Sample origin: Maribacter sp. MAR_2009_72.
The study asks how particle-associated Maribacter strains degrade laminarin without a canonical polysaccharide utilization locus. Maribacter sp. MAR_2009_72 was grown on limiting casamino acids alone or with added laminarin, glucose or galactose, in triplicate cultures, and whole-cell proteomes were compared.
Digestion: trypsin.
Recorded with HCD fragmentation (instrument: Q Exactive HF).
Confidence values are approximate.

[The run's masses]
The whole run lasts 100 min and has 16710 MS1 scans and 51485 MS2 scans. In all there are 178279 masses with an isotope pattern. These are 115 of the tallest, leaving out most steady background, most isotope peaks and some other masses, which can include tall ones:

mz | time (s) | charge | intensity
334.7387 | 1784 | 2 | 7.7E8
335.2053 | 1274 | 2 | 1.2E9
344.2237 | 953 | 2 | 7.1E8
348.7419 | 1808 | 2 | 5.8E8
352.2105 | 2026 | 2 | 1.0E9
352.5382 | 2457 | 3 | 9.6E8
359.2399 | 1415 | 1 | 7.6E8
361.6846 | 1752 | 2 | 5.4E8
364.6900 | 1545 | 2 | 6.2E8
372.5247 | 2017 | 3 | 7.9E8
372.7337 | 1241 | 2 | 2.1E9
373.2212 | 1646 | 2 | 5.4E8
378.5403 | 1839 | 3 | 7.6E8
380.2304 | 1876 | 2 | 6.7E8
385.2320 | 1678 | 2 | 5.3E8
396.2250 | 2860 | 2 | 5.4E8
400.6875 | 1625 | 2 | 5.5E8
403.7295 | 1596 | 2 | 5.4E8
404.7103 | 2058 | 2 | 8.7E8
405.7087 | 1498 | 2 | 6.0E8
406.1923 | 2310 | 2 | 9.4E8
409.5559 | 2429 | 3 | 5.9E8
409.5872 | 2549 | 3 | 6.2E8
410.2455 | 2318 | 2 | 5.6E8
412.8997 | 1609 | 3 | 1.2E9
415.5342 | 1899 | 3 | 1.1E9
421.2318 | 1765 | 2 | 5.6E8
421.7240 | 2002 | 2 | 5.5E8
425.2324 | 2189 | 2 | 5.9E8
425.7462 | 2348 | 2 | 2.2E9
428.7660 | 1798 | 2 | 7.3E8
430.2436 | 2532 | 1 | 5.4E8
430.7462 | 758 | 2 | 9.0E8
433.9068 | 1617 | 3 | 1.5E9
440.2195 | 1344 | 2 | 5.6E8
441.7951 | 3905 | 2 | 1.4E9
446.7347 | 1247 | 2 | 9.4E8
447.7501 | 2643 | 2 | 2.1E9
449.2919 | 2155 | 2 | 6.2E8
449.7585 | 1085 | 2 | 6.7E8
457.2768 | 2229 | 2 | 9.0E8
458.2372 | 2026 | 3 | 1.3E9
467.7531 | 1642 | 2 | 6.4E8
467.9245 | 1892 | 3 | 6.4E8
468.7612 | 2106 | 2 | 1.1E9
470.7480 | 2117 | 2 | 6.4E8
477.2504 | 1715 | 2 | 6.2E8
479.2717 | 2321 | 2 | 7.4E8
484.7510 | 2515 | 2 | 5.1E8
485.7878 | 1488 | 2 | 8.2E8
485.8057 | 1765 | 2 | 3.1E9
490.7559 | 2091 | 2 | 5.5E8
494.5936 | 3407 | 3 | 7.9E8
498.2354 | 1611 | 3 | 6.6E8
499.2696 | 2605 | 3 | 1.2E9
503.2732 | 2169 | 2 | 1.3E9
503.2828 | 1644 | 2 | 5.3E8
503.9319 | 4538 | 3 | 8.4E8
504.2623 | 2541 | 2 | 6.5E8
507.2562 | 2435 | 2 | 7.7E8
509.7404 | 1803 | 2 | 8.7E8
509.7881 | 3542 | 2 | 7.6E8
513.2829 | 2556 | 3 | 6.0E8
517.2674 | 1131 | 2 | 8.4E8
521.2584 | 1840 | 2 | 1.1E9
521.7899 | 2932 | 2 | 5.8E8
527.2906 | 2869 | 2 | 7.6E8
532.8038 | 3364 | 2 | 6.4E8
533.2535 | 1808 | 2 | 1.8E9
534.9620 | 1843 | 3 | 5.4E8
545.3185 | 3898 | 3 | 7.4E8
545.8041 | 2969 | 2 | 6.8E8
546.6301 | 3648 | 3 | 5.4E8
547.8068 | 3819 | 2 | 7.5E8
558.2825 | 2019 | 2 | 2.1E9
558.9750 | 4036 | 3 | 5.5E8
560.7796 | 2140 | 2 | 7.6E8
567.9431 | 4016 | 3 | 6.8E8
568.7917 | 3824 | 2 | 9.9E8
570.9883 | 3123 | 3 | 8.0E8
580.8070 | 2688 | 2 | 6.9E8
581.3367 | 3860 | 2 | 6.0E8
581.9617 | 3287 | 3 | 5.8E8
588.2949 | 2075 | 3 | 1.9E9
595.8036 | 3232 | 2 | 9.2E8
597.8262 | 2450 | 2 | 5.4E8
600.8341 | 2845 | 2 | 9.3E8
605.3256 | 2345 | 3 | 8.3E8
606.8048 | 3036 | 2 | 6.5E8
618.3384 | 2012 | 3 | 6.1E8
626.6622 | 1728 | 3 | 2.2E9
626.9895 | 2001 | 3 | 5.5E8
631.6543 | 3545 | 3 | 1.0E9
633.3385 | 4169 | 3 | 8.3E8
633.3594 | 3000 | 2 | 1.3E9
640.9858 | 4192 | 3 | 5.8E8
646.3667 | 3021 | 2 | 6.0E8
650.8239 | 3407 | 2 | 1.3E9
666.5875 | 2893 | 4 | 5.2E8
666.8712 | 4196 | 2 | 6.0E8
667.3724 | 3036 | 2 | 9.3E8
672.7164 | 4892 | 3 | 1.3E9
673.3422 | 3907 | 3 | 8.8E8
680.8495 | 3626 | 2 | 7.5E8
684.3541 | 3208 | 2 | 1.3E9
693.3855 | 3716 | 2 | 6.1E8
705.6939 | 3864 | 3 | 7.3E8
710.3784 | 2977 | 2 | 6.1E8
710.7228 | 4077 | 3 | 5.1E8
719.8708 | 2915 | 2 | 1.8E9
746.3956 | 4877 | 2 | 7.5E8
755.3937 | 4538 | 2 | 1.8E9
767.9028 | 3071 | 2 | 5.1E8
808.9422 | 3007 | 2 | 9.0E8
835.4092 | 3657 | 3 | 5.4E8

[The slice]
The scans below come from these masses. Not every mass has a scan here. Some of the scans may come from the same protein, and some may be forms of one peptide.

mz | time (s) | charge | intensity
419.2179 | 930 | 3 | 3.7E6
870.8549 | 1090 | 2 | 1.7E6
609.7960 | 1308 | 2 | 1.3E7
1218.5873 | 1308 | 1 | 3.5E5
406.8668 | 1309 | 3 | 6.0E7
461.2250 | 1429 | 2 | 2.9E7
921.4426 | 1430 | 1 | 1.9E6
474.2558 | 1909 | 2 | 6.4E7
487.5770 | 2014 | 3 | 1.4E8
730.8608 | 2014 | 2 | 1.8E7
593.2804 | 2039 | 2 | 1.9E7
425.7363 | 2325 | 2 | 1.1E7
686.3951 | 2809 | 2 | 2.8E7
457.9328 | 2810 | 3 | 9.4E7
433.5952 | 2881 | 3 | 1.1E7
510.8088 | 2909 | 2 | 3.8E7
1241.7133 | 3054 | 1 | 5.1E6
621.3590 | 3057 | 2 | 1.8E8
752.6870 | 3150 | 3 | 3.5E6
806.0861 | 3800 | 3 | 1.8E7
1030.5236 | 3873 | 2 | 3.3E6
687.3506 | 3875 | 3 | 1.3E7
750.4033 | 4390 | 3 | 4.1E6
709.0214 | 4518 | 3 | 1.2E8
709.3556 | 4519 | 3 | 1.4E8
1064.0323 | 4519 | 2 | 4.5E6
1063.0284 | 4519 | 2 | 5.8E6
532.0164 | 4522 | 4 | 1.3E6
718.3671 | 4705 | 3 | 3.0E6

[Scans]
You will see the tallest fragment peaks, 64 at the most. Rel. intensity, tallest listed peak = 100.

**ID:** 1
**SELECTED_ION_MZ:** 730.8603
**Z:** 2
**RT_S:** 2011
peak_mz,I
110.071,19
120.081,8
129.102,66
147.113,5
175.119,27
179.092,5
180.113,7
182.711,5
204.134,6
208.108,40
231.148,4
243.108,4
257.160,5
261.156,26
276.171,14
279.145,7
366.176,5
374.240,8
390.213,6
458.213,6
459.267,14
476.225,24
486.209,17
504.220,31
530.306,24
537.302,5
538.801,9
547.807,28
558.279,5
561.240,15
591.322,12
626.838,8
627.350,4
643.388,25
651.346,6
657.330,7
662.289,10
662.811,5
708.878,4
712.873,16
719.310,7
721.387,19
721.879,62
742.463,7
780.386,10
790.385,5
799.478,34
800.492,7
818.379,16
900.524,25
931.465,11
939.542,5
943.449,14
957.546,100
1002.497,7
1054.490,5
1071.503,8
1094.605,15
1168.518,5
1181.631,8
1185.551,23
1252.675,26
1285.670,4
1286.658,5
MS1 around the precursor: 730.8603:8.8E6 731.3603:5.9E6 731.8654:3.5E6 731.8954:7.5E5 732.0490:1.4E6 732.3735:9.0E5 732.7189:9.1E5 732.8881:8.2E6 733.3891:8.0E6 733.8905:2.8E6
Match: FKNQYENYIGGK
How sure: almost certain
Source protein: Aldehyde dehydrogenase (SAMN05192540_2113, A0A1H4P0S4, Maribacter dokdonensis)
Annotated peaks:
- y1, 147.11
- y2, 204.13
- y3, 261.16
- y4, 374.24
- y5, 537.30
- y6, 651.35
- y7, 780.39
- y8, 943.45
- y9, 1071.50
- y10, 1185.55
- y11++, 657.33
- b2, 276.17
- b3, 390.21
- y1-H2O, 129.10
- y9-NH3, 1054.49
- y10-NH3, 1168.52
- imm F, 120.08

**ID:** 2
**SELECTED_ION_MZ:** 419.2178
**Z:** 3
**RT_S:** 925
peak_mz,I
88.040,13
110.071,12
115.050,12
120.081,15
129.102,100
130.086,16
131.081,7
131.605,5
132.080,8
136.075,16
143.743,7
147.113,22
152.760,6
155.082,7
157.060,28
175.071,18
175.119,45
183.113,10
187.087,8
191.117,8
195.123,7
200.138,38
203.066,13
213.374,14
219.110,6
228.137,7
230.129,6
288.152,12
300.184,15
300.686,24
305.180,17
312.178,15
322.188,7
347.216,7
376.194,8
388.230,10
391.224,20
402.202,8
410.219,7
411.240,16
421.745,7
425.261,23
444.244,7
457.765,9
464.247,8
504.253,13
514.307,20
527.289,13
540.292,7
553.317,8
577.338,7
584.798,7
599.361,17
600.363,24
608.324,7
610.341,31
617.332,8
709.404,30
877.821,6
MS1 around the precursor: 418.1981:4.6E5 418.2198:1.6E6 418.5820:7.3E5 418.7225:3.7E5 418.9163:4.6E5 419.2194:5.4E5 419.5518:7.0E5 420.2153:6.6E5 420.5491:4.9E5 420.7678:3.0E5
Match: SDTDKVGQIHR
How sure: almost certain
Annotated peaks:
- y1, 175.12
- y2, 312.18
- y3, 425.26
- y4, 553.32
- y5, 610.34
- y6, 709.40
- y9++, 527.29
- y10++, 584.80
- b2, 203.07
- a2, 175.07
- internal-TDKV, 444.24
- imm D, 88.04
- imm H, 110.07

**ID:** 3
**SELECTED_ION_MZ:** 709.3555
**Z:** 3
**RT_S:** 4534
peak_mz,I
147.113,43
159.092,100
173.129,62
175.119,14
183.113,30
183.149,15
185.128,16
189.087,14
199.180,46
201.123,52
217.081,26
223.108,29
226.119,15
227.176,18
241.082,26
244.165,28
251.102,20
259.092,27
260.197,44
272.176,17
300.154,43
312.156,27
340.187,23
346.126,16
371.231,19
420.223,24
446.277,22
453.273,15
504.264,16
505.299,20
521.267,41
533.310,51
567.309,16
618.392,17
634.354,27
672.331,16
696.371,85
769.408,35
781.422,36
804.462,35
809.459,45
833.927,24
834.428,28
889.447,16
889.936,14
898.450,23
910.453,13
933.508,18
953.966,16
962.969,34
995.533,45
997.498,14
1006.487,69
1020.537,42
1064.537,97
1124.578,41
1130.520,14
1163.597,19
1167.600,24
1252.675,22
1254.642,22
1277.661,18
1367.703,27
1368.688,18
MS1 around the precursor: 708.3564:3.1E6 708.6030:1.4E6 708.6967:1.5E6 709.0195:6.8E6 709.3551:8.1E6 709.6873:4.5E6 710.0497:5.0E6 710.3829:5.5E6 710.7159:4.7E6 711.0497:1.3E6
Match: LSEEEGLDKEWLYSWIK as its M+1 isotope
How sure: almost certain
Annotated peaks:
- y1, 147.11
- y2, 260.20
- y3, 446.28
- y4, 533.31
- y5, 696.37
- y6, 809.46
- y7, 995.53
- y8, 1124.58
- y9, 1252.68
- y10, 1367.70
- y12++, 769.41
- y13++, 833.93
- y14++, 898.45
- y15++, 962.97
- y16++, 1006.49
- b2, 201.12
- b10, 1130.52
- y14-H2O++, 889.45
- y14-NH3++, 889.94
- y15-H2O++, 953.97
- b2-H2O, 183.11
- b3-H2O, 312.16
- a2, 173.13
- internal-SE-CO, 189.09
- internal-SE, 217.08
- internal-YS-CO, 223.11
- internal-EE-H2O, 241.08
- internal-YS, 251.10
- internal-EE, 259.09
- internal-EGL, 300.15
- internal-SEE, 346.13
- imm W, 159.09
- y13++ isotope, 834.43

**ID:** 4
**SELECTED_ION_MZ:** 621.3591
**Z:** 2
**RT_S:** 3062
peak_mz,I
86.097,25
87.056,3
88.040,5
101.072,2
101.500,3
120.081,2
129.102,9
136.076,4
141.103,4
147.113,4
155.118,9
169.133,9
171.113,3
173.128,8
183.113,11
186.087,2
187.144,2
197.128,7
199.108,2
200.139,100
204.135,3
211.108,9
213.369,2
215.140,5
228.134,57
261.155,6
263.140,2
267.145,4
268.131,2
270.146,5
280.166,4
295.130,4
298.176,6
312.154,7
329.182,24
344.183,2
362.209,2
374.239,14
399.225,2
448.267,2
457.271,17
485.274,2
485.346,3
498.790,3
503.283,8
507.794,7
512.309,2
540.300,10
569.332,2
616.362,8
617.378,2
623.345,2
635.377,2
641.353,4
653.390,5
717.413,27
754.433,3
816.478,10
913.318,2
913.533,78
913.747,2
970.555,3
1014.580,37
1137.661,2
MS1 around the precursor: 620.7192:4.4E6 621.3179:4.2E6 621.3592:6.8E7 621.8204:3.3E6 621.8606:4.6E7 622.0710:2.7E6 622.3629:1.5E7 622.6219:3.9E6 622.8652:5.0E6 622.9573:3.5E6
Match: NITPVTLELGGK
How sure: almost certain
Source protein: Aldehyde dehydrogenase (SAMN05192540_2113, A0A1H4P0S4, Maribacter dokdonensis)
Annotated peaks:
- y1, 147.11
- y2, 204.14
- y3, 261.16
- y4, 374.24
- y5, 503.28
- y6, 616.36
- y7, 717.41
- y8, 816.48
- y9, 913.53
- y9++, 457.27
- y10, 1014.58
- y10++, 507.79
- b2, 228.13
- b3, 329.18
- y1-H2O, 129.10
- y5-H2O, 485.27
- y9-H2O++, 448.27
- y10-H2O++, 498.79
- b2-NH3, 211.11
- b3-NH3, 312.15
- a1, 87.06
- a2, 200.14
- internal-PV-CO, 169.13
- internal-LG, 171.11
- internal-IT-CO, 187.14
- internal-PV, 197.13
- internal-TP, 199.11
- internal-IT, 215.14
- internal-TPV-H2O, 280.17
- internal-TPV, 298.18
- internal-TLE, 344.18
- internal-TPVT, 399.23
- internal-PVTLE, 540.30
- internal-PVTLEL, 653.39
- imm L/I, 86.10

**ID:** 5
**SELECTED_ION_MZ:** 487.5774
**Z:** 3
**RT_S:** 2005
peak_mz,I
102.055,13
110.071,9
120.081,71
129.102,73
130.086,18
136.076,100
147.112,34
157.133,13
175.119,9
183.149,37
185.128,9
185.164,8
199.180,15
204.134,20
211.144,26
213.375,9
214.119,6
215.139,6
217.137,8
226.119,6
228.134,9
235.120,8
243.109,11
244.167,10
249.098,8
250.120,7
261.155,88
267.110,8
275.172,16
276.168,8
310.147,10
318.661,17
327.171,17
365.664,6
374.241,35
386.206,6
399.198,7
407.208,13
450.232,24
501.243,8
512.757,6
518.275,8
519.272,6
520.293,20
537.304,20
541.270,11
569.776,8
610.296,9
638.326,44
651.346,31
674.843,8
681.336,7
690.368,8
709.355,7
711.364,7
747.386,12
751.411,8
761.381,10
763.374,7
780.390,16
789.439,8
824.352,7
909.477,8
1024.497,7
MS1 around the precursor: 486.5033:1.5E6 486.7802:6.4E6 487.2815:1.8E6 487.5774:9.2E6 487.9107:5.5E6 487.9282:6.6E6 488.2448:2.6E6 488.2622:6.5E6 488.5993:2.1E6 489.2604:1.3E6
Same neutral mass as scan 1, at another charge and at about the same time. Recurring here: scan 1's b2, y1, y2, y3, y4, y5, y6 and y7.
Match: FKNQYENYIGGK
How sure: almost certain
Source protein: Aldehyde dehydrogenase (SAMN05192540_2113, A0A1H4P0S4, Maribacter dokdonensis)
Annotated peaks:
- y1, 147.11
- y2, 204.13
- y3, 261.16
- y4, 374.24
- y5, 537.30
- y6, 651.35
- y7, 780.39
- b2, 276.17
- b4, 518.28
- b5, 681.34
- y1-H2O, 129.10
- y1-NH3, 130.09
- b4-NH3, 501.24
- internal-IGG, 228.13
- internal-NQ, 243.11
- imm E, 102.06
- imm F, 120.08
- imm Y, 136.08

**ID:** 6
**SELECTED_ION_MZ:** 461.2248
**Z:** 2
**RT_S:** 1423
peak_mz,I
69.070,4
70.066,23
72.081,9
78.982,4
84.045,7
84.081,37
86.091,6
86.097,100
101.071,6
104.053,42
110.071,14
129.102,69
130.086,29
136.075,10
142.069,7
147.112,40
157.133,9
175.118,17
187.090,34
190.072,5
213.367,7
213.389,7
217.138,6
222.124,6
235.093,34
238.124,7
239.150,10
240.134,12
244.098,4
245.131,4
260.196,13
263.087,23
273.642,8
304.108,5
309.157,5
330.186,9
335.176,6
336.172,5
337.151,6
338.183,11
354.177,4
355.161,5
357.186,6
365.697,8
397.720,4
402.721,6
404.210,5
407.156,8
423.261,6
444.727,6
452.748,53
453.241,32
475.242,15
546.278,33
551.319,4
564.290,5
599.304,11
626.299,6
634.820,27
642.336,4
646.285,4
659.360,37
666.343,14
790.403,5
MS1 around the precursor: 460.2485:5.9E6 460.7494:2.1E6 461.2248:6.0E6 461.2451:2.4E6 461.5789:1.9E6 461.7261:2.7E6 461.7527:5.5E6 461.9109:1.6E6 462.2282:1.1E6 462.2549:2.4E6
Match: MMLAHYR
How sure: almost certain
Source protein: Aldehyde dehydrogenase (SAMN05192540_2113, A0A1H4P0S4, Maribacter dokdonensis)
Annotated peaks:
- y1, 175.12
- y2, 338.18
- y3, 475.24
- y4, 546.28
- y4++, 273.64
- y5, 659.36
- y5++, 330.19
- y6, 790.40
- b2, 263.09
- y5-NH3, 642.34
- a2, 235.09
- imm L/I, 86.10
- imm M, 104.05
- imm H, 110.07
- imm Y, 136.08

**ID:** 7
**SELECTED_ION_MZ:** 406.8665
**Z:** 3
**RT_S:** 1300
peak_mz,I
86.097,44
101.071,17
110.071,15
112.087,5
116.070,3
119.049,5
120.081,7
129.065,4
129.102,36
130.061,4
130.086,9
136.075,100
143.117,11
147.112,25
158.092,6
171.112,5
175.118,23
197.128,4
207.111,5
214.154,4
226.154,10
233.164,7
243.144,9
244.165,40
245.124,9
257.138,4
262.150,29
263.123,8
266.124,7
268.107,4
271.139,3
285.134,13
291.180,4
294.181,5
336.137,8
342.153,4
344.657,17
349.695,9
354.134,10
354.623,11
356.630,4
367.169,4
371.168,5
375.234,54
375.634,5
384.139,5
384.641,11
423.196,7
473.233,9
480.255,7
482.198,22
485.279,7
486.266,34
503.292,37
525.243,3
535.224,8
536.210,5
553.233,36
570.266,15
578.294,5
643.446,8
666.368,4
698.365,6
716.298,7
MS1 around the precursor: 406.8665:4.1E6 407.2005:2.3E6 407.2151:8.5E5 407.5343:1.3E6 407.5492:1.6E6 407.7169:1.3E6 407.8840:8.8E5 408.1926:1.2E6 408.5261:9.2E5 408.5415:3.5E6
Match: DTHQAYQISR
How sure: almost certain
Source protein: Aldehyde dehydrogenase (SAMN05192540_2113, A0A1H4P0S4, Maribacter dokdonensis)
Annotated peaks:
- y1, 175.12
- y2, 262.15
- y3, 375.23
- y4, 503.29
- b4, 482.20
- b5, 553.23
- b6, 716.30
- y1-NH3, 158.09
- y2-NH3, 245.12
- y4-H2O, 485.28
- y4-NH3, 486.27
- y4-H2O++, 243.14
- b5-H2O, 535.22
- b5-NH3, 536.21
- a5, 525.24
- internal-HQ, 266.12
- internal-THQ, 367.17
- imm L/I, 86.10
- imm Q, 101.07
- imm H, 110.07
- imm R-NH3, 112.09
- imm Y, 136.08

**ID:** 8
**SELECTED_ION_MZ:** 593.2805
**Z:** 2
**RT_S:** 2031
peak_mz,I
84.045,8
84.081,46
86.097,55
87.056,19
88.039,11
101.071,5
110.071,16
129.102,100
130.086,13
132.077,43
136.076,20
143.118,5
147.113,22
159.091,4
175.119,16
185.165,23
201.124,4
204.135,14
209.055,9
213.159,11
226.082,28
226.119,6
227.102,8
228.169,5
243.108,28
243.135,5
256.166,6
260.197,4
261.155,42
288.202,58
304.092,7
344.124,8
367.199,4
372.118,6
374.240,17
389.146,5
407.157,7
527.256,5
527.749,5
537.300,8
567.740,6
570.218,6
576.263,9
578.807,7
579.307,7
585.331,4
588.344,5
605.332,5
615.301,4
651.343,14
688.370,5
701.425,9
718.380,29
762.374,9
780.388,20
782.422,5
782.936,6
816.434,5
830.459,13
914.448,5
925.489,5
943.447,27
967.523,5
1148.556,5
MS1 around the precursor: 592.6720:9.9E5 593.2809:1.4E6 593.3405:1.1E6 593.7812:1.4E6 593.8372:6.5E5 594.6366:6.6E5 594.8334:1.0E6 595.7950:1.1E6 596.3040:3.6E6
Relative to scan 1, the neutral mass is about 275.16 Da lighter. Shared peaks include that scan's y1, y2, y3, y4, y5, y6, y7 and y8.
Match: NQYENYIGGK
How sure: almost certain
Source protein: Aldehyde dehydrogenase (SAMN05192540_2113, A0A1H4P0S4, Maribacter dokdonensis)
Annotated peaks:
- y1, 147.11
- y2, 204.14
- y3, 261.16
- y4, 374.24
- y5, 537.30
- y6, 651.34
- y7, 780.39
- y8, 943.45
- b2, 243.11
- y1-H2O, 129.10
- y1-NH3, 130.09
- y7-H2O, 762.37
- y9-H2O++, 527.26
- y9-NH3++, 527.75
- b2-NH3, 226.08
- b3-NH3, 389.15
- a1, 87.06
- internal-YEN, 407.16
- internal-YENY, 570.22
- imm E-H2O, 84.05
- imm K-NH3, 84.08
- imm L/I, 86.10
- imm Q, 101.07
- imm Y, 136.08

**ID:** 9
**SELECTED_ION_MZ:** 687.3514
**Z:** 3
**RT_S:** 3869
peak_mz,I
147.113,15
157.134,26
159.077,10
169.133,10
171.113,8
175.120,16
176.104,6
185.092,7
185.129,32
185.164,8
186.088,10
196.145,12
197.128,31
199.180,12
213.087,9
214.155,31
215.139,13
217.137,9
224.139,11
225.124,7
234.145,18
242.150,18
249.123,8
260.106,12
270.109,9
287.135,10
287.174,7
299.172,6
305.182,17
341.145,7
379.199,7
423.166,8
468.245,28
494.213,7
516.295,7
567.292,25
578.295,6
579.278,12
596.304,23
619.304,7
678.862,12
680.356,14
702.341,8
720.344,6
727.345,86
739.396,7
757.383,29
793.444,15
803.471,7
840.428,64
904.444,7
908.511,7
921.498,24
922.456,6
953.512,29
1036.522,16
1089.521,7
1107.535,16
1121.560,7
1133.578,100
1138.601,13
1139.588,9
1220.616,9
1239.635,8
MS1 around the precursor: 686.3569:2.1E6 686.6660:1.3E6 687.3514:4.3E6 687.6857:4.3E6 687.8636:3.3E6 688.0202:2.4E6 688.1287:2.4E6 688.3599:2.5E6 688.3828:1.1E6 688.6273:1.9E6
Match: IAFTGETTTGQLIMQYASK
How sure: almost certain
Source protein: Aldehyde dehydrogenase (SAMN05192540_2113, A0A1H4P0S4, Maribacter dokdonensis)
Annotated peaks:
- y1, 147.11
- y2, 234.15
- y3, 305.18
- y4, 468.25
- y5, 596.30
- y6, 727.35
- y7, 840.43
- y8, 953.51
- y10, 1138.60
- y11, 1239.64
- b2, 185.13
- b6, 619.30
- b9, 922.46
- b11, 1107.54
- b12, 1220.62
- y3-H2O, 287.17
- y5-H2O, 578.30
- y5-NH3, 579.28
- y10-NH3, 1121.56
- b7-H2O, 702.34
- b9-H2O, 904.44
- b11-H2O, 1089.52
- a2, 157.13
- internal-TG, 159.08
- internal-GQ, 186.09
- internal-FT, 249.12
- internal-MQ, 260.11
- internal-TGQ, 287.14
- internal-GQL, 299.17
Likely co-fragmented peptide: QLPDGAIQMFVR, 2+, precursor 687.86. Ions: y1 175.12, b2 242.15, y5 680.36, y6 793.44, y8 921.50, y9 1036.52, y10 1133.58

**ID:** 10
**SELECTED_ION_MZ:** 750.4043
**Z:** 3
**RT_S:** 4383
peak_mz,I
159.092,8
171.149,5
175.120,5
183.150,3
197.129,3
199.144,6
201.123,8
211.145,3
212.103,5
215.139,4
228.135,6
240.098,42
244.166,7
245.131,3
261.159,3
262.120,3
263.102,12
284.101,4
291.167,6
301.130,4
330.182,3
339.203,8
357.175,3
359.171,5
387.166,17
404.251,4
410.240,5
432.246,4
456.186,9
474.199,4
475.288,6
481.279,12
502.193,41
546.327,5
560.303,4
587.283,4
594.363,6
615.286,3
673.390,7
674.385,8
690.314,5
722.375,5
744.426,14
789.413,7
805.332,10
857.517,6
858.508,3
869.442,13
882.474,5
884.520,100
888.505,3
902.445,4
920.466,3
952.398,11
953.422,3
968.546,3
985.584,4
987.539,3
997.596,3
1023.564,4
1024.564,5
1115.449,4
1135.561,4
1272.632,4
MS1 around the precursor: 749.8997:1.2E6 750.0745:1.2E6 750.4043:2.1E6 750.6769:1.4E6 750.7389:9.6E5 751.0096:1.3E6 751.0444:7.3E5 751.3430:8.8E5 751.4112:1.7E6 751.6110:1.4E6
Match: VVLANQTFNFEQIALQDVAK as its M+1 isotope
How sure: highly likely
Annotated peaks:
- y4, 432.25
- y5, 560.30
- y6, 673.39
- y7, 744.43
- y8, 857.52
- y9, 985.58
- b2, 199.14
- b9, 987.54
- y2-NH3, 201.12
- y9-NH3, 968.55
- a2, 171.15

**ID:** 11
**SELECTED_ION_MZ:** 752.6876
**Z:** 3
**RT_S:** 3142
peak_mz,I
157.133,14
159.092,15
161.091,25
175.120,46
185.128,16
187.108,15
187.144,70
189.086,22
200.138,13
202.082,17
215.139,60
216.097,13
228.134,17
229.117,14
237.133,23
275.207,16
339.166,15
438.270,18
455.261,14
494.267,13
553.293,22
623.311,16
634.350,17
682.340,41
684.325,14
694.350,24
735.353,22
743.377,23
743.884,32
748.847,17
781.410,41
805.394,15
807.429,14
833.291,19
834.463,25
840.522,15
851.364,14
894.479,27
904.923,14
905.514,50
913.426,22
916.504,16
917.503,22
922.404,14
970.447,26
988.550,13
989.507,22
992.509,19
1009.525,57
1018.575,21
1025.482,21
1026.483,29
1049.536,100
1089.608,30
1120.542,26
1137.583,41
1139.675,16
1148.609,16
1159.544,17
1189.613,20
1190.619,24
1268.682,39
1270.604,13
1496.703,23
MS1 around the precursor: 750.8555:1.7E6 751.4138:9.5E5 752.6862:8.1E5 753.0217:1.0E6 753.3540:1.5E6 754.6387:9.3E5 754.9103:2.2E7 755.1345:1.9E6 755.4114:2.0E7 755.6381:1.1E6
Match: TSQNSELNNMQDLVEDYKK
How sure: almost certain
Source protein: Keratin, type II cytoskeletal 2 epidermal (KRT2, P35908, Homo sapiens) (or a close relative), a common contaminant
Annotated peaks:
- y2, 275.21
- y3, 438.27
- y4, 553.29
- y5, 682.34
- y6, 781.41
- y7, 894.48
- y8, 1009.53
- y9, 1137.58
- y12, 1496.70
- y12++, 748.85
- y13++, 805.39
- y15++, 913.43
- y16++, 970.45
- b2, 189.09
- y8-NH3, 992.51
- y9-NH3, 1120.54
- y15-NH3++, 904.92
- y17-H2O++, 1025.48
- a2, 161.09

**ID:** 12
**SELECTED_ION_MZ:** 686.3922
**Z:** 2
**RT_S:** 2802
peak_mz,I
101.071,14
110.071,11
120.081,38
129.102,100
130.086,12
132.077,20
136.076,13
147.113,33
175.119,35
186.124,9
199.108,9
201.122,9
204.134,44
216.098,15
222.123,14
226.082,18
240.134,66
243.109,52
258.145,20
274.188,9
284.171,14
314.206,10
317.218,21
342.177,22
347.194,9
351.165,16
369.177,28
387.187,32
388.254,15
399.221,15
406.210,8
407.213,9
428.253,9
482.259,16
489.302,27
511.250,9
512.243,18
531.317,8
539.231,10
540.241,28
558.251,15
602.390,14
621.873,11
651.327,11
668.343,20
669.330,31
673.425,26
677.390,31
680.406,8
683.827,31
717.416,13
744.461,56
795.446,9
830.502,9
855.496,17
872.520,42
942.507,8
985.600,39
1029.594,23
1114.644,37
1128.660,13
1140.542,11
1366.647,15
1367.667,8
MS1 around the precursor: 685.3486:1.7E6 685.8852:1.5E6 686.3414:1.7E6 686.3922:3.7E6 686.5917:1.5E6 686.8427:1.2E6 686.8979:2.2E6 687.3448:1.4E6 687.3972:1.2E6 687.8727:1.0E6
Match: EKELQAAITALGK
How sure: highly likely
Annotated peaks:
- y1, 147.11
- y2, 204.13
- y3, 317.22
- y4, 388.25
- y5, 489.30
- y6, 602.39
- y7, 673.43
- y8, 744.46
- y9, 872.52
- y10, 985.60
- y11, 1114.64
- y12++, 621.87
- b2, 258.15
- b3, 387.19
- y1-H2O, 129.10
- y1-NH3, 130.09
- y2-H2O, 186.12
- y9-NH3, 855.50
- y9-NH3++, 428.25
- b2-H2O, 240.13
- b3-H2O, 369.18
- b4-H2O, 482.26
- precursor-H2O++, 677.39
- imm Q, 101.07

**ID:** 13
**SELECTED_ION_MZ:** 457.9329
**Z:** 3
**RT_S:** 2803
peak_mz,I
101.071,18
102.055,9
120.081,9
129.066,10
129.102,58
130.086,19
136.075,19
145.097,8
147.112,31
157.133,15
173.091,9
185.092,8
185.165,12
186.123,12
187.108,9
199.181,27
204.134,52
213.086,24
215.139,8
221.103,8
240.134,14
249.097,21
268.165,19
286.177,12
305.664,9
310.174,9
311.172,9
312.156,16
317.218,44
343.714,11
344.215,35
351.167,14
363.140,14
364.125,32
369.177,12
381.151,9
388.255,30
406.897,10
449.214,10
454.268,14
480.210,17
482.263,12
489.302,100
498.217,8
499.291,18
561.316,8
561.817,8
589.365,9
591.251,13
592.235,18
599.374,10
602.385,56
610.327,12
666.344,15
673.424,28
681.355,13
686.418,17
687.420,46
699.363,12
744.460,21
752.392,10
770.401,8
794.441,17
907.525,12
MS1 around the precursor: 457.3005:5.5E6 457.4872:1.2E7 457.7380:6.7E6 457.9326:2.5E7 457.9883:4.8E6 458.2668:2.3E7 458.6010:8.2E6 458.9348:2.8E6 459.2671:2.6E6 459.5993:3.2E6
The same neutral mass as scan 12, in a different charge state and at about the same time. The peaks in common include that scan's y1, y2, y3, y4, y5, y6, y7 and y8.
Match: EKELQAAITALGK
How sure: almost certain
Annotated peaks:
- y1, 147.11
- y2, 204.13
- y3, 317.22
- y4, 388.26
- y5, 489.30
- y6, 602.39
- y7, 673.42
- y8, 744.46
- b6, 699.36
- b7, 770.40
- y1-H2O, 129.10
- y1-NH3, 130.09
- y2-H2O, 186.12
- y2-NH3, 187.11
- b2-H2O, 240.13
- b3-H2O, 369.18
- b3-H2O++, 185.09
- b4-H2O, 482.26
- b5-H2O++, 305.66
- b6-H2O, 681.36
- b7-H2O, 752.39
- a1, 102.06
- internal-TA-CO, 145.10
- internal-TA, 173.09
- internal-IT, 215.14
- internal-AIT-H2O, 268.17
- internal-AIT, 286.18
- imm Q, 101.07

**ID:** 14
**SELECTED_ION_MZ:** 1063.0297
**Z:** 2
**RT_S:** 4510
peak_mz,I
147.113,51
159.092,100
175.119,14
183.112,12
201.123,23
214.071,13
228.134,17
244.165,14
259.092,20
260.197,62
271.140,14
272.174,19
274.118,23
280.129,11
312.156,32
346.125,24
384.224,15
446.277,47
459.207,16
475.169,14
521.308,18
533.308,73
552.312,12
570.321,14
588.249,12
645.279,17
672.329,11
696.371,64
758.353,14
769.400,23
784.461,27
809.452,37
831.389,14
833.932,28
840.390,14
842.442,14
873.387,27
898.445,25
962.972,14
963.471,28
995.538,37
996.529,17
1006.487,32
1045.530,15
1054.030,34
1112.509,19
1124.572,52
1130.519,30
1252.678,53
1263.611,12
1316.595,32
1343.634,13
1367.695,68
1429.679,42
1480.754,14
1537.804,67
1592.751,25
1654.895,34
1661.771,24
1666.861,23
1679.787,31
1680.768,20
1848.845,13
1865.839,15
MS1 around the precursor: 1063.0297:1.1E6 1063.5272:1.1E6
Match: LSEEEGLDKEWLYSWIK
How sure: almost certain
Annotated peaks:
- y1, 147.11
- y2, 260.20
- y3, 446.28
- y4, 533.31
- y5, 696.37
- y6, 809.45
- y7, 995.54
- y8, 1124.57
- y9, 1252.68
- y10, 1367.70
- y12, 1537.80
- y12++, 769.40
- y13, 1666.86
- y13++, 833.93
- y14++, 898.45
- y15++, 962.97
- y16++, 1006.49
- b2, 201.12
- b4, 459.21
- b5, 588.25
- b6, 645.28
- b7, 758.35
- b8, 873.39
- b10, 1130.52
- b11, 1316.60
- b12, 1429.68
- b13, 1592.75
- b14, 1679.79
- b14++, 840.39
- b15, 1865.84
- b2-H2O, 183.11
- b3-H2O, 312.16
- b10-H2O, 1112.51
- b14-H2O, 1661.77
- b14-H2O++, 831.39
- b15-NH3, 1848.85
- precursor-H2O++, 1054.03
- internal-EE, 259.09
- internal-SW, 274.12
- internal-SEE, 346.13
- internal-SEEE, 475.17
- imm W, 159.09
- y15++ isotope, 963.47

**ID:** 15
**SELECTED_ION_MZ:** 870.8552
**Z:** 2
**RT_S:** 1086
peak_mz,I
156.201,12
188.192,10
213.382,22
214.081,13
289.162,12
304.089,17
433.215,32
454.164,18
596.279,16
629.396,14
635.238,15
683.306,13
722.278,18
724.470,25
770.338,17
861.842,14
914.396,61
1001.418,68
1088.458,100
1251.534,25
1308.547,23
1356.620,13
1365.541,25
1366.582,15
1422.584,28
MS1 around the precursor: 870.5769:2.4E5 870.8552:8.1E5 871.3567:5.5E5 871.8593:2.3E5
Match: GSSSGGGYSSGSSSYGSGGR
How sure: almost certain
Source protein: Keratin, type II cytoskeletal 2 epidermal (KRT2, P35908, Homo sapiens) (or a close relative), a common contaminant
Annotated peaks:
- y3, 289.16
- y5, 433.22
- y6, 596.28
- y7, 683.31
- y8, 770.34
- y10, 914.40
- y11, 1001.42
- y12, 1088.46
- y13, 1251.53
- y14, 1308.55
- y16, 1422.58
- b3-H2O, 214.08
- b8-H2O, 635.24
- b9-H2O, 722.28
- precursor-H2O++, 861.84

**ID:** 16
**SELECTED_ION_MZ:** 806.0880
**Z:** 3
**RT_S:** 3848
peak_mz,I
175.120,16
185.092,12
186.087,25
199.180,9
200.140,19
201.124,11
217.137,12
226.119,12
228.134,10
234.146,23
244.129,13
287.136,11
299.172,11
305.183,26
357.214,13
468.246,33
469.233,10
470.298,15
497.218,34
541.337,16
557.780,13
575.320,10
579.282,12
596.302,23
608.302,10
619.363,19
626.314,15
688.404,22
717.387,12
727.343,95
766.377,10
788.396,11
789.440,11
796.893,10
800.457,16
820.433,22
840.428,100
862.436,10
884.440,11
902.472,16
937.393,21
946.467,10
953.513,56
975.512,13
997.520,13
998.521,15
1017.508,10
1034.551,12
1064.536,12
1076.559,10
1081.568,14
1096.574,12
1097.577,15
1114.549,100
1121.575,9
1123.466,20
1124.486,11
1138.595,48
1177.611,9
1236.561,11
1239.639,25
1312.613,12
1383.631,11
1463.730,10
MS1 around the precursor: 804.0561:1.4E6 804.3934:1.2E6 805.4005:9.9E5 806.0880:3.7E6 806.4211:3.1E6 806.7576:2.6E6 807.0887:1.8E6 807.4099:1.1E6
Against scan 9, the neutral mass is about 356.21 Da heavier. The peaks in common include scan 9's y3, y4, y5, y6, y7, y8, y10 and y11. Moved by the same mass: that scan's b2 to 541.34 (b5 here), b6 to 975.51 (b9 here), b11 to 1463.73 (b14 here).
Match: IDKIAFTGETTTGQLIMQYASK
How sure: almost certain
Source protein: Aldehyde dehydrogenase (SAMN05192540_2113, A0A1H4P0S4, Maribacter dokdonensis)
Annotated peaks:
- y2, 234.15
- y3, 305.18
- y4, 468.25
- y5, 596.30
- y6, 727.34
- y7, 840.43
- y8, 953.51
- y9, 1081.57
- y10, 1138.60
- y11, 1239.64
- b3, 357.21
- b4, 470.30
- b5, 541.34
- b6, 688.40
- b9, 975.51
- b10, 1076.56
- b11, 1177.61
- b14, 1463.73
- y5-NH3, 579.28
- y9-NH3, 1064.54
- y10-NH3, 1121.58
- b17-NH3++, 902.47
- a2, 201.12
- internal-GQ, 186.09
- internal-DK, 244.13
- internal-TGQ, 287.14
- internal-GQL, 299.17

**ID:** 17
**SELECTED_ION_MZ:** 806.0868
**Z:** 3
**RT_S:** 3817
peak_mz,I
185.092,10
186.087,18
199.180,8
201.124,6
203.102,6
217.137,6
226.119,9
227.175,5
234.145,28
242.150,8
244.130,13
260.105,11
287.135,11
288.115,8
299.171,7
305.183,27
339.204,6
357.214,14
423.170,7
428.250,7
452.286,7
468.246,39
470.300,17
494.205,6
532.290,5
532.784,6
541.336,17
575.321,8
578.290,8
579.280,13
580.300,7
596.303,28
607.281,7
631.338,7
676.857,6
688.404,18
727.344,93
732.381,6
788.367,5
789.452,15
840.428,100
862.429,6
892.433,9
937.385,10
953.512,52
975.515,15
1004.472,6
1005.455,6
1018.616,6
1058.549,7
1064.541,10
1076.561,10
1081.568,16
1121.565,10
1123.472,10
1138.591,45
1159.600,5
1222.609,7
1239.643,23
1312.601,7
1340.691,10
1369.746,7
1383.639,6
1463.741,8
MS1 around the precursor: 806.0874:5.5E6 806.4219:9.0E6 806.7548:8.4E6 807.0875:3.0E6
Same precursor as scan 16. Shared peaks include scan 16's y4, y5, y6, y7, y8, y9, y10 and y11.
Match: IDKIAFTGETTTGQLIMQYASK
How sure: almost certain
Source protein: Aldehyde dehydrogenase (SAMN05192540_2113, A0A1H4P0S4, Maribacter dokdonensis)
Annotated peaks:
- y2, 234.15
- y3, 305.18
- y4, 468.25
- y5, 596.30
- y6, 727.34
- y7, 840.43
- y8, 953.51
- y9, 1081.57
- y10, 1138.59
- y11, 1239.64
- y12, 1340.69
- b3, 357.21
- b4, 470.30
- b5, 541.34
- b6, 688.40
- b7, 789.45
- b9, 975.52
- b10, 1076.56
- b14, 1463.74
- y5-H2O, 578.29
- y5-NH3, 579.28
- y9-NH3, 1064.54
- y10-NH3, 1121.57
- y11-NH3, 1222.61
- b3-H2O, 339.20
- b4-H2O, 452.29
- b10-H2O, 1058.55
- b11-H2O, 1159.60
- b11-H2O++, 580.30
- a2, 201.12
- internal-TT-H2O, 185.09
- internal-GQ, 186.09
- internal-LI-CO, 199.18
- internal-TT, 203.10
- internal-LI, 227.18
- internal-QL, 242.15
- internal-DK, 244.13
- internal-MQ, 260.11
- internal-TGQ, 287.14
- internal-GQL, 299.17
- internal-MQY, 423.17
- internal-DKIA, 428.25
- internal-MQYA, 494.21

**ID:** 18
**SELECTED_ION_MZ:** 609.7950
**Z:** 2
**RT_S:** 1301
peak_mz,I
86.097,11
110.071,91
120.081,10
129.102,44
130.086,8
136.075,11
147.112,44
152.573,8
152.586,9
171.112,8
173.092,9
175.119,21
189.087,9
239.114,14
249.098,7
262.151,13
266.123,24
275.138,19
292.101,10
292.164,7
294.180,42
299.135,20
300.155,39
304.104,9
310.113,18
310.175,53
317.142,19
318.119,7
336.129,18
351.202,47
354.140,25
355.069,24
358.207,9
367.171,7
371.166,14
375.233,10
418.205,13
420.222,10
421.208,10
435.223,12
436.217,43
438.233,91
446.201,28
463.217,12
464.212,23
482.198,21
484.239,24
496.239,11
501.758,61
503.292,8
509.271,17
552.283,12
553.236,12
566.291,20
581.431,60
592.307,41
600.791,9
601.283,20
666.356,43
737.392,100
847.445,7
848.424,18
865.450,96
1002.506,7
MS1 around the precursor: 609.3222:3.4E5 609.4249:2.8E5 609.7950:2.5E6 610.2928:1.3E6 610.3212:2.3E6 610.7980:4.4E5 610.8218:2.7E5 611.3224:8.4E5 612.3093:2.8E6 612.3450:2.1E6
The same neutral mass as scan 7, at another charge and at about the same time. Recurring here: scan 7's b4, b5, y1, y2, y3 and y4.
Match: DTHQAYQISR
How sure: almost certain
Source protein: Aldehyde dehydrogenase (SAMN05192540_2113, A0A1H4P0S4, Maribacter dokdonensis)
Annotated peaks:
- y1, 175.12
- y2, 262.15
- y3, 375.23
- y4, 503.29
- y5, 666.36
- y6, 737.39
- y7, 865.45
- y8, 1002.51
- y8++, 501.76
- y9++, 552.28
- b3, 354.14
- b4, 482.20
- b5, 553.24
- y3-NH3, 358.21
- y7-H2O, 847.45
- y7-NH3, 848.42
- b3-H2O, 336.13
- a2, 189.09
- precursor-H2O++, 600.79
- precursor-NH3++, 601.28
- internal-TH, 239.11
- internal-HQ, 266.12
- internal-THQ, 367.17
- imm L/I, 86.10
- imm H, 110.07
- imm Y, 136.08

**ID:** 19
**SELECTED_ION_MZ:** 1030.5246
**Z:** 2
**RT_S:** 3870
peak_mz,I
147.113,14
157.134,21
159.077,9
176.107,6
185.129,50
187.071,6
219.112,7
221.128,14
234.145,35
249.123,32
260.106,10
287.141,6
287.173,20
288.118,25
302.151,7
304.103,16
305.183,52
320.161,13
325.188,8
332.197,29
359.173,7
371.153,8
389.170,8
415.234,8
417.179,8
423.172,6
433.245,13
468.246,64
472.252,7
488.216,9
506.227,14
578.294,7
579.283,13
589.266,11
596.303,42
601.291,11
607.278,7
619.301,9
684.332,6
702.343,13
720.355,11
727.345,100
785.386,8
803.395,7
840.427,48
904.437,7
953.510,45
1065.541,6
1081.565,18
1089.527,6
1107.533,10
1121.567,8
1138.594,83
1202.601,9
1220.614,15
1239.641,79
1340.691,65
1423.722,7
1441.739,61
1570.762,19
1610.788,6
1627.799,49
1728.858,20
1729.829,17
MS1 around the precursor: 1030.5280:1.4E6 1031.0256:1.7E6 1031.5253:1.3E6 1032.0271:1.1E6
The same neutral mass as scan 9, at another charge and at about the same time. Recurring here: scan 9's y3, y4, y5, y6, y7, y8, y10 and y11.
Match: IAFTGETTTGQLIMQYASK
How sure: almost certain
Source protein: Aldehyde dehydrogenase (SAMN05192540_2113, A0A1H4P0S4, Maribacter dokdonensis)
Annotated peaks:
- y1, 147.11
- y2, 234.15
- y3, 305.18
- y4, 468.25
- y5, 596.30
- y6, 727.35
- y7, 840.43
- y8, 953.51
- y9, 1081.57
- y10, 1138.59
- y11, 1239.64
- y12, 1340.69
- y13, 1441.74
- y15, 1627.80
- y16, 1728.86
- b2, 185.13
- b3, 332.20
- b4, 433.25
- b7, 720.36
- b11, 1107.53
- b12, 1220.61
- y3-H2O, 287.17
- y5-H2O, 578.29
- y5-NH3, 579.28
- y10-NH3, 1121.57
- y13-H2O, 1423.72
- y15-NH3, 1610.79
- b4-H2O, 415.23
- b5-H2O, 472.25
- b7-H2O, 702.34
- b8-H2O, 803.40
- b9-H2O, 904.44
- b11-H2O, 1089.53
- b12-H2O, 1202.60
- a2, 157.13
- internal-TG, 159.08
- internal-GE, 187.07
- internal-AF, 219.11
- internal-FT-CO, 221.13
- internal-FT, 249.12
- internal-MQ, 260.11
- internal-TGE, 288.12
- internal-AFT-H2O, 302.15
- internal-AFT, 320.16
- internal-TGET, 389.17
- internal-MQY, 423.17

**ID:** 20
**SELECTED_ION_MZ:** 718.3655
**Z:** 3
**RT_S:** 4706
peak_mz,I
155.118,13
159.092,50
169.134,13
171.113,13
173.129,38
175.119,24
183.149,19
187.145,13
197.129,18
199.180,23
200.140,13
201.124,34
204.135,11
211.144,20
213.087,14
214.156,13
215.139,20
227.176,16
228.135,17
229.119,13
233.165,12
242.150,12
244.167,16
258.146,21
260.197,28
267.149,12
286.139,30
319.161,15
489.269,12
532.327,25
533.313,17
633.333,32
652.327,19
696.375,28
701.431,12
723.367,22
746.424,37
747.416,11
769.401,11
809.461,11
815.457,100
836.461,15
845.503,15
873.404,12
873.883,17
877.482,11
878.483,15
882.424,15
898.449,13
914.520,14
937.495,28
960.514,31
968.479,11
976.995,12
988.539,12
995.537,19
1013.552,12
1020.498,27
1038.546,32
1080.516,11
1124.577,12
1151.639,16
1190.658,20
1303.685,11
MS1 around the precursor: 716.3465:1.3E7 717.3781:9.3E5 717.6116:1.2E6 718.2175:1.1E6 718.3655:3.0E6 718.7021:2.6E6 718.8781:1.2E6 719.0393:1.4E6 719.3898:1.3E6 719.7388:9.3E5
Match: LSE(+14.02)E(+14.02)EGLDKEWLYSWIK
How sure: less likely
Not ruled out: LSE(+14.02)EE(+14.02)GLDKEWLYSWIK, less likely; LSEE(+14.02)E(+14.02)GLDKEWLYSWIK, less likely
The fragments leave the site open.
Annotated peaks (first sequence):
- y2, 260.20
- y4, 533.31
- y5, 696.38
- y6, 809.46
- y7, 995.54
- y8, 1124.58
- y12++, 769.40
- y15++, 977.00
- y16++, 1020.50
- b2, 201.12
- y7-H2O++, 489.27
- y15-NH3++, 968.48
- a2, 173.13
- internal-GLD, 286.14
- imm W, 159.09

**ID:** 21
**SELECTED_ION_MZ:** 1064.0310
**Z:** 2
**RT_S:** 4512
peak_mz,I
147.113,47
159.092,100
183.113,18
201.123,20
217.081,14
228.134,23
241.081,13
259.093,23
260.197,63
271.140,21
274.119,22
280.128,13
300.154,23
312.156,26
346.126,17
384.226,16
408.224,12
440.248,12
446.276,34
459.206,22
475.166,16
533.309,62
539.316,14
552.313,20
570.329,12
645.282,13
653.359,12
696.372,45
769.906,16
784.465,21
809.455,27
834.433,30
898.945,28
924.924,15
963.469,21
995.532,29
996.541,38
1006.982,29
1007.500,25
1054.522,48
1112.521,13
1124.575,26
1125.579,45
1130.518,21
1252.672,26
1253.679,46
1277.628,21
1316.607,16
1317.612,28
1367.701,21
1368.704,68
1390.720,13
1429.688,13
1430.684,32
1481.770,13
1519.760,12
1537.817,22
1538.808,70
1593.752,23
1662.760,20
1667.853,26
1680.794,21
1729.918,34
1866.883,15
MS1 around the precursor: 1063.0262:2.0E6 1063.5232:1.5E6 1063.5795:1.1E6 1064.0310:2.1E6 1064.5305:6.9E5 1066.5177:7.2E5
Match: LSEEEGLDKEWLYSWIK as its M+2 isotope
How sure: almost certain
Annotated peaks:
- y1, 147.11
- y2, 260.20
- y3, 446.28
- y4, 533.31
- y5, 696.37
- y6, 809.46
- y7, 995.53
- y8, 1124.58
- y9, 1252.67
- y10, 1367.70
- y12, 1537.82
- b2, 201.12
- b4, 459.21
- b10, 1130.52
- b11, 1316.61
- b12, 1429.69
- b2-H2O, 183.11
- b3-H2O, 312.16
- b10-H2O, 1112.52
- b14-NH3, 1662.76
- b15-NH3++, 924.92
- precursor-NH3++, 1054.52
- internal-SE, 217.08
- internal-EE-H2O, 241.08
- internal-EE, 259.09
- internal-SW, 274.12
- internal-EGL, 300.15
- internal-SEE, 346.13
- internal-SEEE, 475.17
- imm W, 159.09
- y7 isotope, 996.54
- y8 isotope, 1125.58
- y9 isotope, 1253.68
- b11 isotope, 1317.61
- y10 isotope, 1368.70
- b12 isotope, 1430.68
- y12 isotope, 1538.81

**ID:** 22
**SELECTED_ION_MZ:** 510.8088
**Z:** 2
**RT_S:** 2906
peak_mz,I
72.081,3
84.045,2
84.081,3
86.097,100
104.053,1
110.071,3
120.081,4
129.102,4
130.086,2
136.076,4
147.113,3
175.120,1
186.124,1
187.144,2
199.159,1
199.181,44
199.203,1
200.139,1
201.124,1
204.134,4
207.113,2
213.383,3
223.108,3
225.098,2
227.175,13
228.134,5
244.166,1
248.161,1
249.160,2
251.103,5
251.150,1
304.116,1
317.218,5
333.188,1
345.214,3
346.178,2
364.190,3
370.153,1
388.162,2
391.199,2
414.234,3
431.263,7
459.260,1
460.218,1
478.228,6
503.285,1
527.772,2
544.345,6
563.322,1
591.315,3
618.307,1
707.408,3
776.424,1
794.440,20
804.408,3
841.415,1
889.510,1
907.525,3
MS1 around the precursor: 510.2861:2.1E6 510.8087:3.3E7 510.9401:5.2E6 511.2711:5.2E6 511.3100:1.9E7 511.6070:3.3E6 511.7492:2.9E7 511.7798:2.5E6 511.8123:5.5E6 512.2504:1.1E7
Match: ILSYINIGK
How sure: almost certain
Source protein: Aldehyde dehydrogenase (SAMN05192540_2113, A0A1H4P0S4, Maribacter dokdonensis)
Annotated peaks:
- y1, 147.11
- y2, 204.13
- y3, 317.22
- y4, 431.26
- y5, 544.35
- y6, 707.41
- y7, 794.44
- y8, 907.53
- b2, 227.18
- y1-H2O, 129.10
- y1-NH3, 130.09
- y2-H2O, 186.12
- y4-NH3, 414.23
- y7-H2O, 776.42
- y8-H2O, 889.51
- b4-H2O, 459.26
- a2, 199.18
- internal-IN-CO, 200.14
- internal-LS, 201.12
- internal-SY-CO, 223.11
- internal-IN, 228.13
- internal-SY, 251.10
- internal-YIN, 391.20
- internal-SYIN, 478.23
- imm K-NH3, 84.08
- imm L/I, 86.10
- imm Y, 136.08

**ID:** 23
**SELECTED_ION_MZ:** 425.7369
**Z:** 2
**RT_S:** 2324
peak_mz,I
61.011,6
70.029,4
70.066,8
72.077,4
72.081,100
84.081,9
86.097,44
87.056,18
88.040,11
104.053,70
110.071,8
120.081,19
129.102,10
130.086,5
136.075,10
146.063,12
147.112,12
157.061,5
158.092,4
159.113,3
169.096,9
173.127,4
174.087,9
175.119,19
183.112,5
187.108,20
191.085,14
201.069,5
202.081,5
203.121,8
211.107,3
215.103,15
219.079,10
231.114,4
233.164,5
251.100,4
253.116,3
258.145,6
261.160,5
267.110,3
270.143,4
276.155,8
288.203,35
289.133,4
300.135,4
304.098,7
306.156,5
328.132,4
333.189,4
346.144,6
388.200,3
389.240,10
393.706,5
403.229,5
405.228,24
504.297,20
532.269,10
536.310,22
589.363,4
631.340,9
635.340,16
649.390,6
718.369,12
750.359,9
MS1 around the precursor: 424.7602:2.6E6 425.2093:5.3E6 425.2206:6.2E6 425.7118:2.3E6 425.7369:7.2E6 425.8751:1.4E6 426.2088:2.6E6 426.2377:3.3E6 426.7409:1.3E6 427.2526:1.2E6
Match: NSLFLEK
How sure: almost certain
Source protein: Beta-xylanase (SAMN05192545_1806, A0ABY0UGU3, Maribacter dokdonensis)
Annotated peaks:
- y1, 147.11
- y2, 276.16
- y3, 389.24
- y4, 536.31
- y5, 649.39
- b2, 202.08
- y1-H2O, 129.10
- y1-NH3, 130.09
- y2-H2O, 258.15
- a1, 87.06
- a2, 174.09
- imm K-NH3, 84.08
- imm L/I, 86.10
- imm F, 120.08

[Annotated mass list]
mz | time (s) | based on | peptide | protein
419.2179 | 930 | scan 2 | SDTDKVGQIHR | -
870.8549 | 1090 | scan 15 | GSSSGGGYSSGSSSYGSGGR | KRT2 of Homo sapiens (or a close relative), a contaminant
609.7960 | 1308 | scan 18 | DTHQAYQISR | Aldehyde dehydrogenase (A0A1H4P0S4)
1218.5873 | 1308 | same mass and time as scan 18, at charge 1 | DTHQAYQISR | Aldehyde dehydrogenase (A0A1H4P0S4)
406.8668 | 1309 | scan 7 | DTHQAYQISR | Aldehyde dehydrogenase (A0A1H4P0S4)
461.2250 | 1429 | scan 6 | MMLAHYR | Aldehyde dehydrogenase (A0A1H4P0S4)
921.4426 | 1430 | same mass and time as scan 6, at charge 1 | MMLAHYR | Aldehyde dehydrogenase (A0A1H4P0S4)
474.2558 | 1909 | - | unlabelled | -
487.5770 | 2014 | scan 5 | FKNQYENYIGGK | Aldehyde dehydrogenase (A0A1H4P0S4)
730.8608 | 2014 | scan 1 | FKNQYENYIGGK | Aldehyde dehydrogenase (A0A1H4P0S4)
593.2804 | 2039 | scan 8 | NQYENYIGGK | Aldehyde dehydrogenase (A0A1H4P0S4)
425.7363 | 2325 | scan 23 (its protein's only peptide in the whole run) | NSLFLEK | Beta-xylanase (A0ABY0UGU3) (rests on one peptide)
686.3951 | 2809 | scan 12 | EKELQAAITALGK | -
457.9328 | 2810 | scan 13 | EKELQAAITALGK | -
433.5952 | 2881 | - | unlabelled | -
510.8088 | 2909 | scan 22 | ILSYINIGK | Aldehyde dehydrogenase (A0A1H4P0S4)
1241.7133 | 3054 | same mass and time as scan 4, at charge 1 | NITPVTLELGGK | Aldehyde dehydrogenase (A0A1H4P0S4)
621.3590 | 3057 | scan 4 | NITPVTLELGGK | Aldehyde dehydrogenase (A0A1H4P0S4)
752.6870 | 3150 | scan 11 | TSQNSELNNMQDLVEDYKK | KRT2 of Homo sapiens (or a close relative), a contaminant
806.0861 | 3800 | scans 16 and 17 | IDKIAFTGETTTGQLIMQYASK | Aldehyde dehydrogenase (A0A1H4P0S4)
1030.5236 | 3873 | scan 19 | IAFTGETTTGQLIMQYASK | Aldehyde dehydrogenase (A0A1H4P0S4)
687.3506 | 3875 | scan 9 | IAFTGETTTGQLIMQYASK | Aldehyde dehydrogenase (A0A1H4P0S4)
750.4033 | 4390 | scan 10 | VVLANQTFNFEQIALQDVAK as its M+1 isotope | -
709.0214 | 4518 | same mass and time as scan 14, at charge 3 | LSEEEGLDKEWLYSWIK | -
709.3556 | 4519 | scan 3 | LSEEEGLDKEWLYSWIK as its M+1 isotope | -
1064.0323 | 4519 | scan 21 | LSEEEGLDKEWLYSWIK as its M+2 isotope | -
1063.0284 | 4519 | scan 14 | LSEEEGLDKEWLYSWIK | -
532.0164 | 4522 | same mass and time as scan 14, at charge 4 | LSEEEGLDKEWLYSWIK | -
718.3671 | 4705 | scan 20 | LSE(+14.02)E(+14.02)EGLDKEWLYSWIK (site uncertain) | -

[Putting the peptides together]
- Scans 1, 4, 5, 6, 7, 8, 9, 16, 17, 18, 19 and 22: 8 peptides of Aldehyde dehydrogenase (SAMN05192540_2113, A0A1H4P0S4, Maribacter dokdonensis). These scans cover residues 17-28, 235-268, 354-362, 439-448 and 484-490 of its 507 residues.
- Scans 11 and 15: 2 peptides of Keratin, type II cytoskeletal 2 epidermal (KRT2, P35908, Homo sapiens), a common contaminant. These scans cover residues 248-266 and 525-544 of its 639 residues.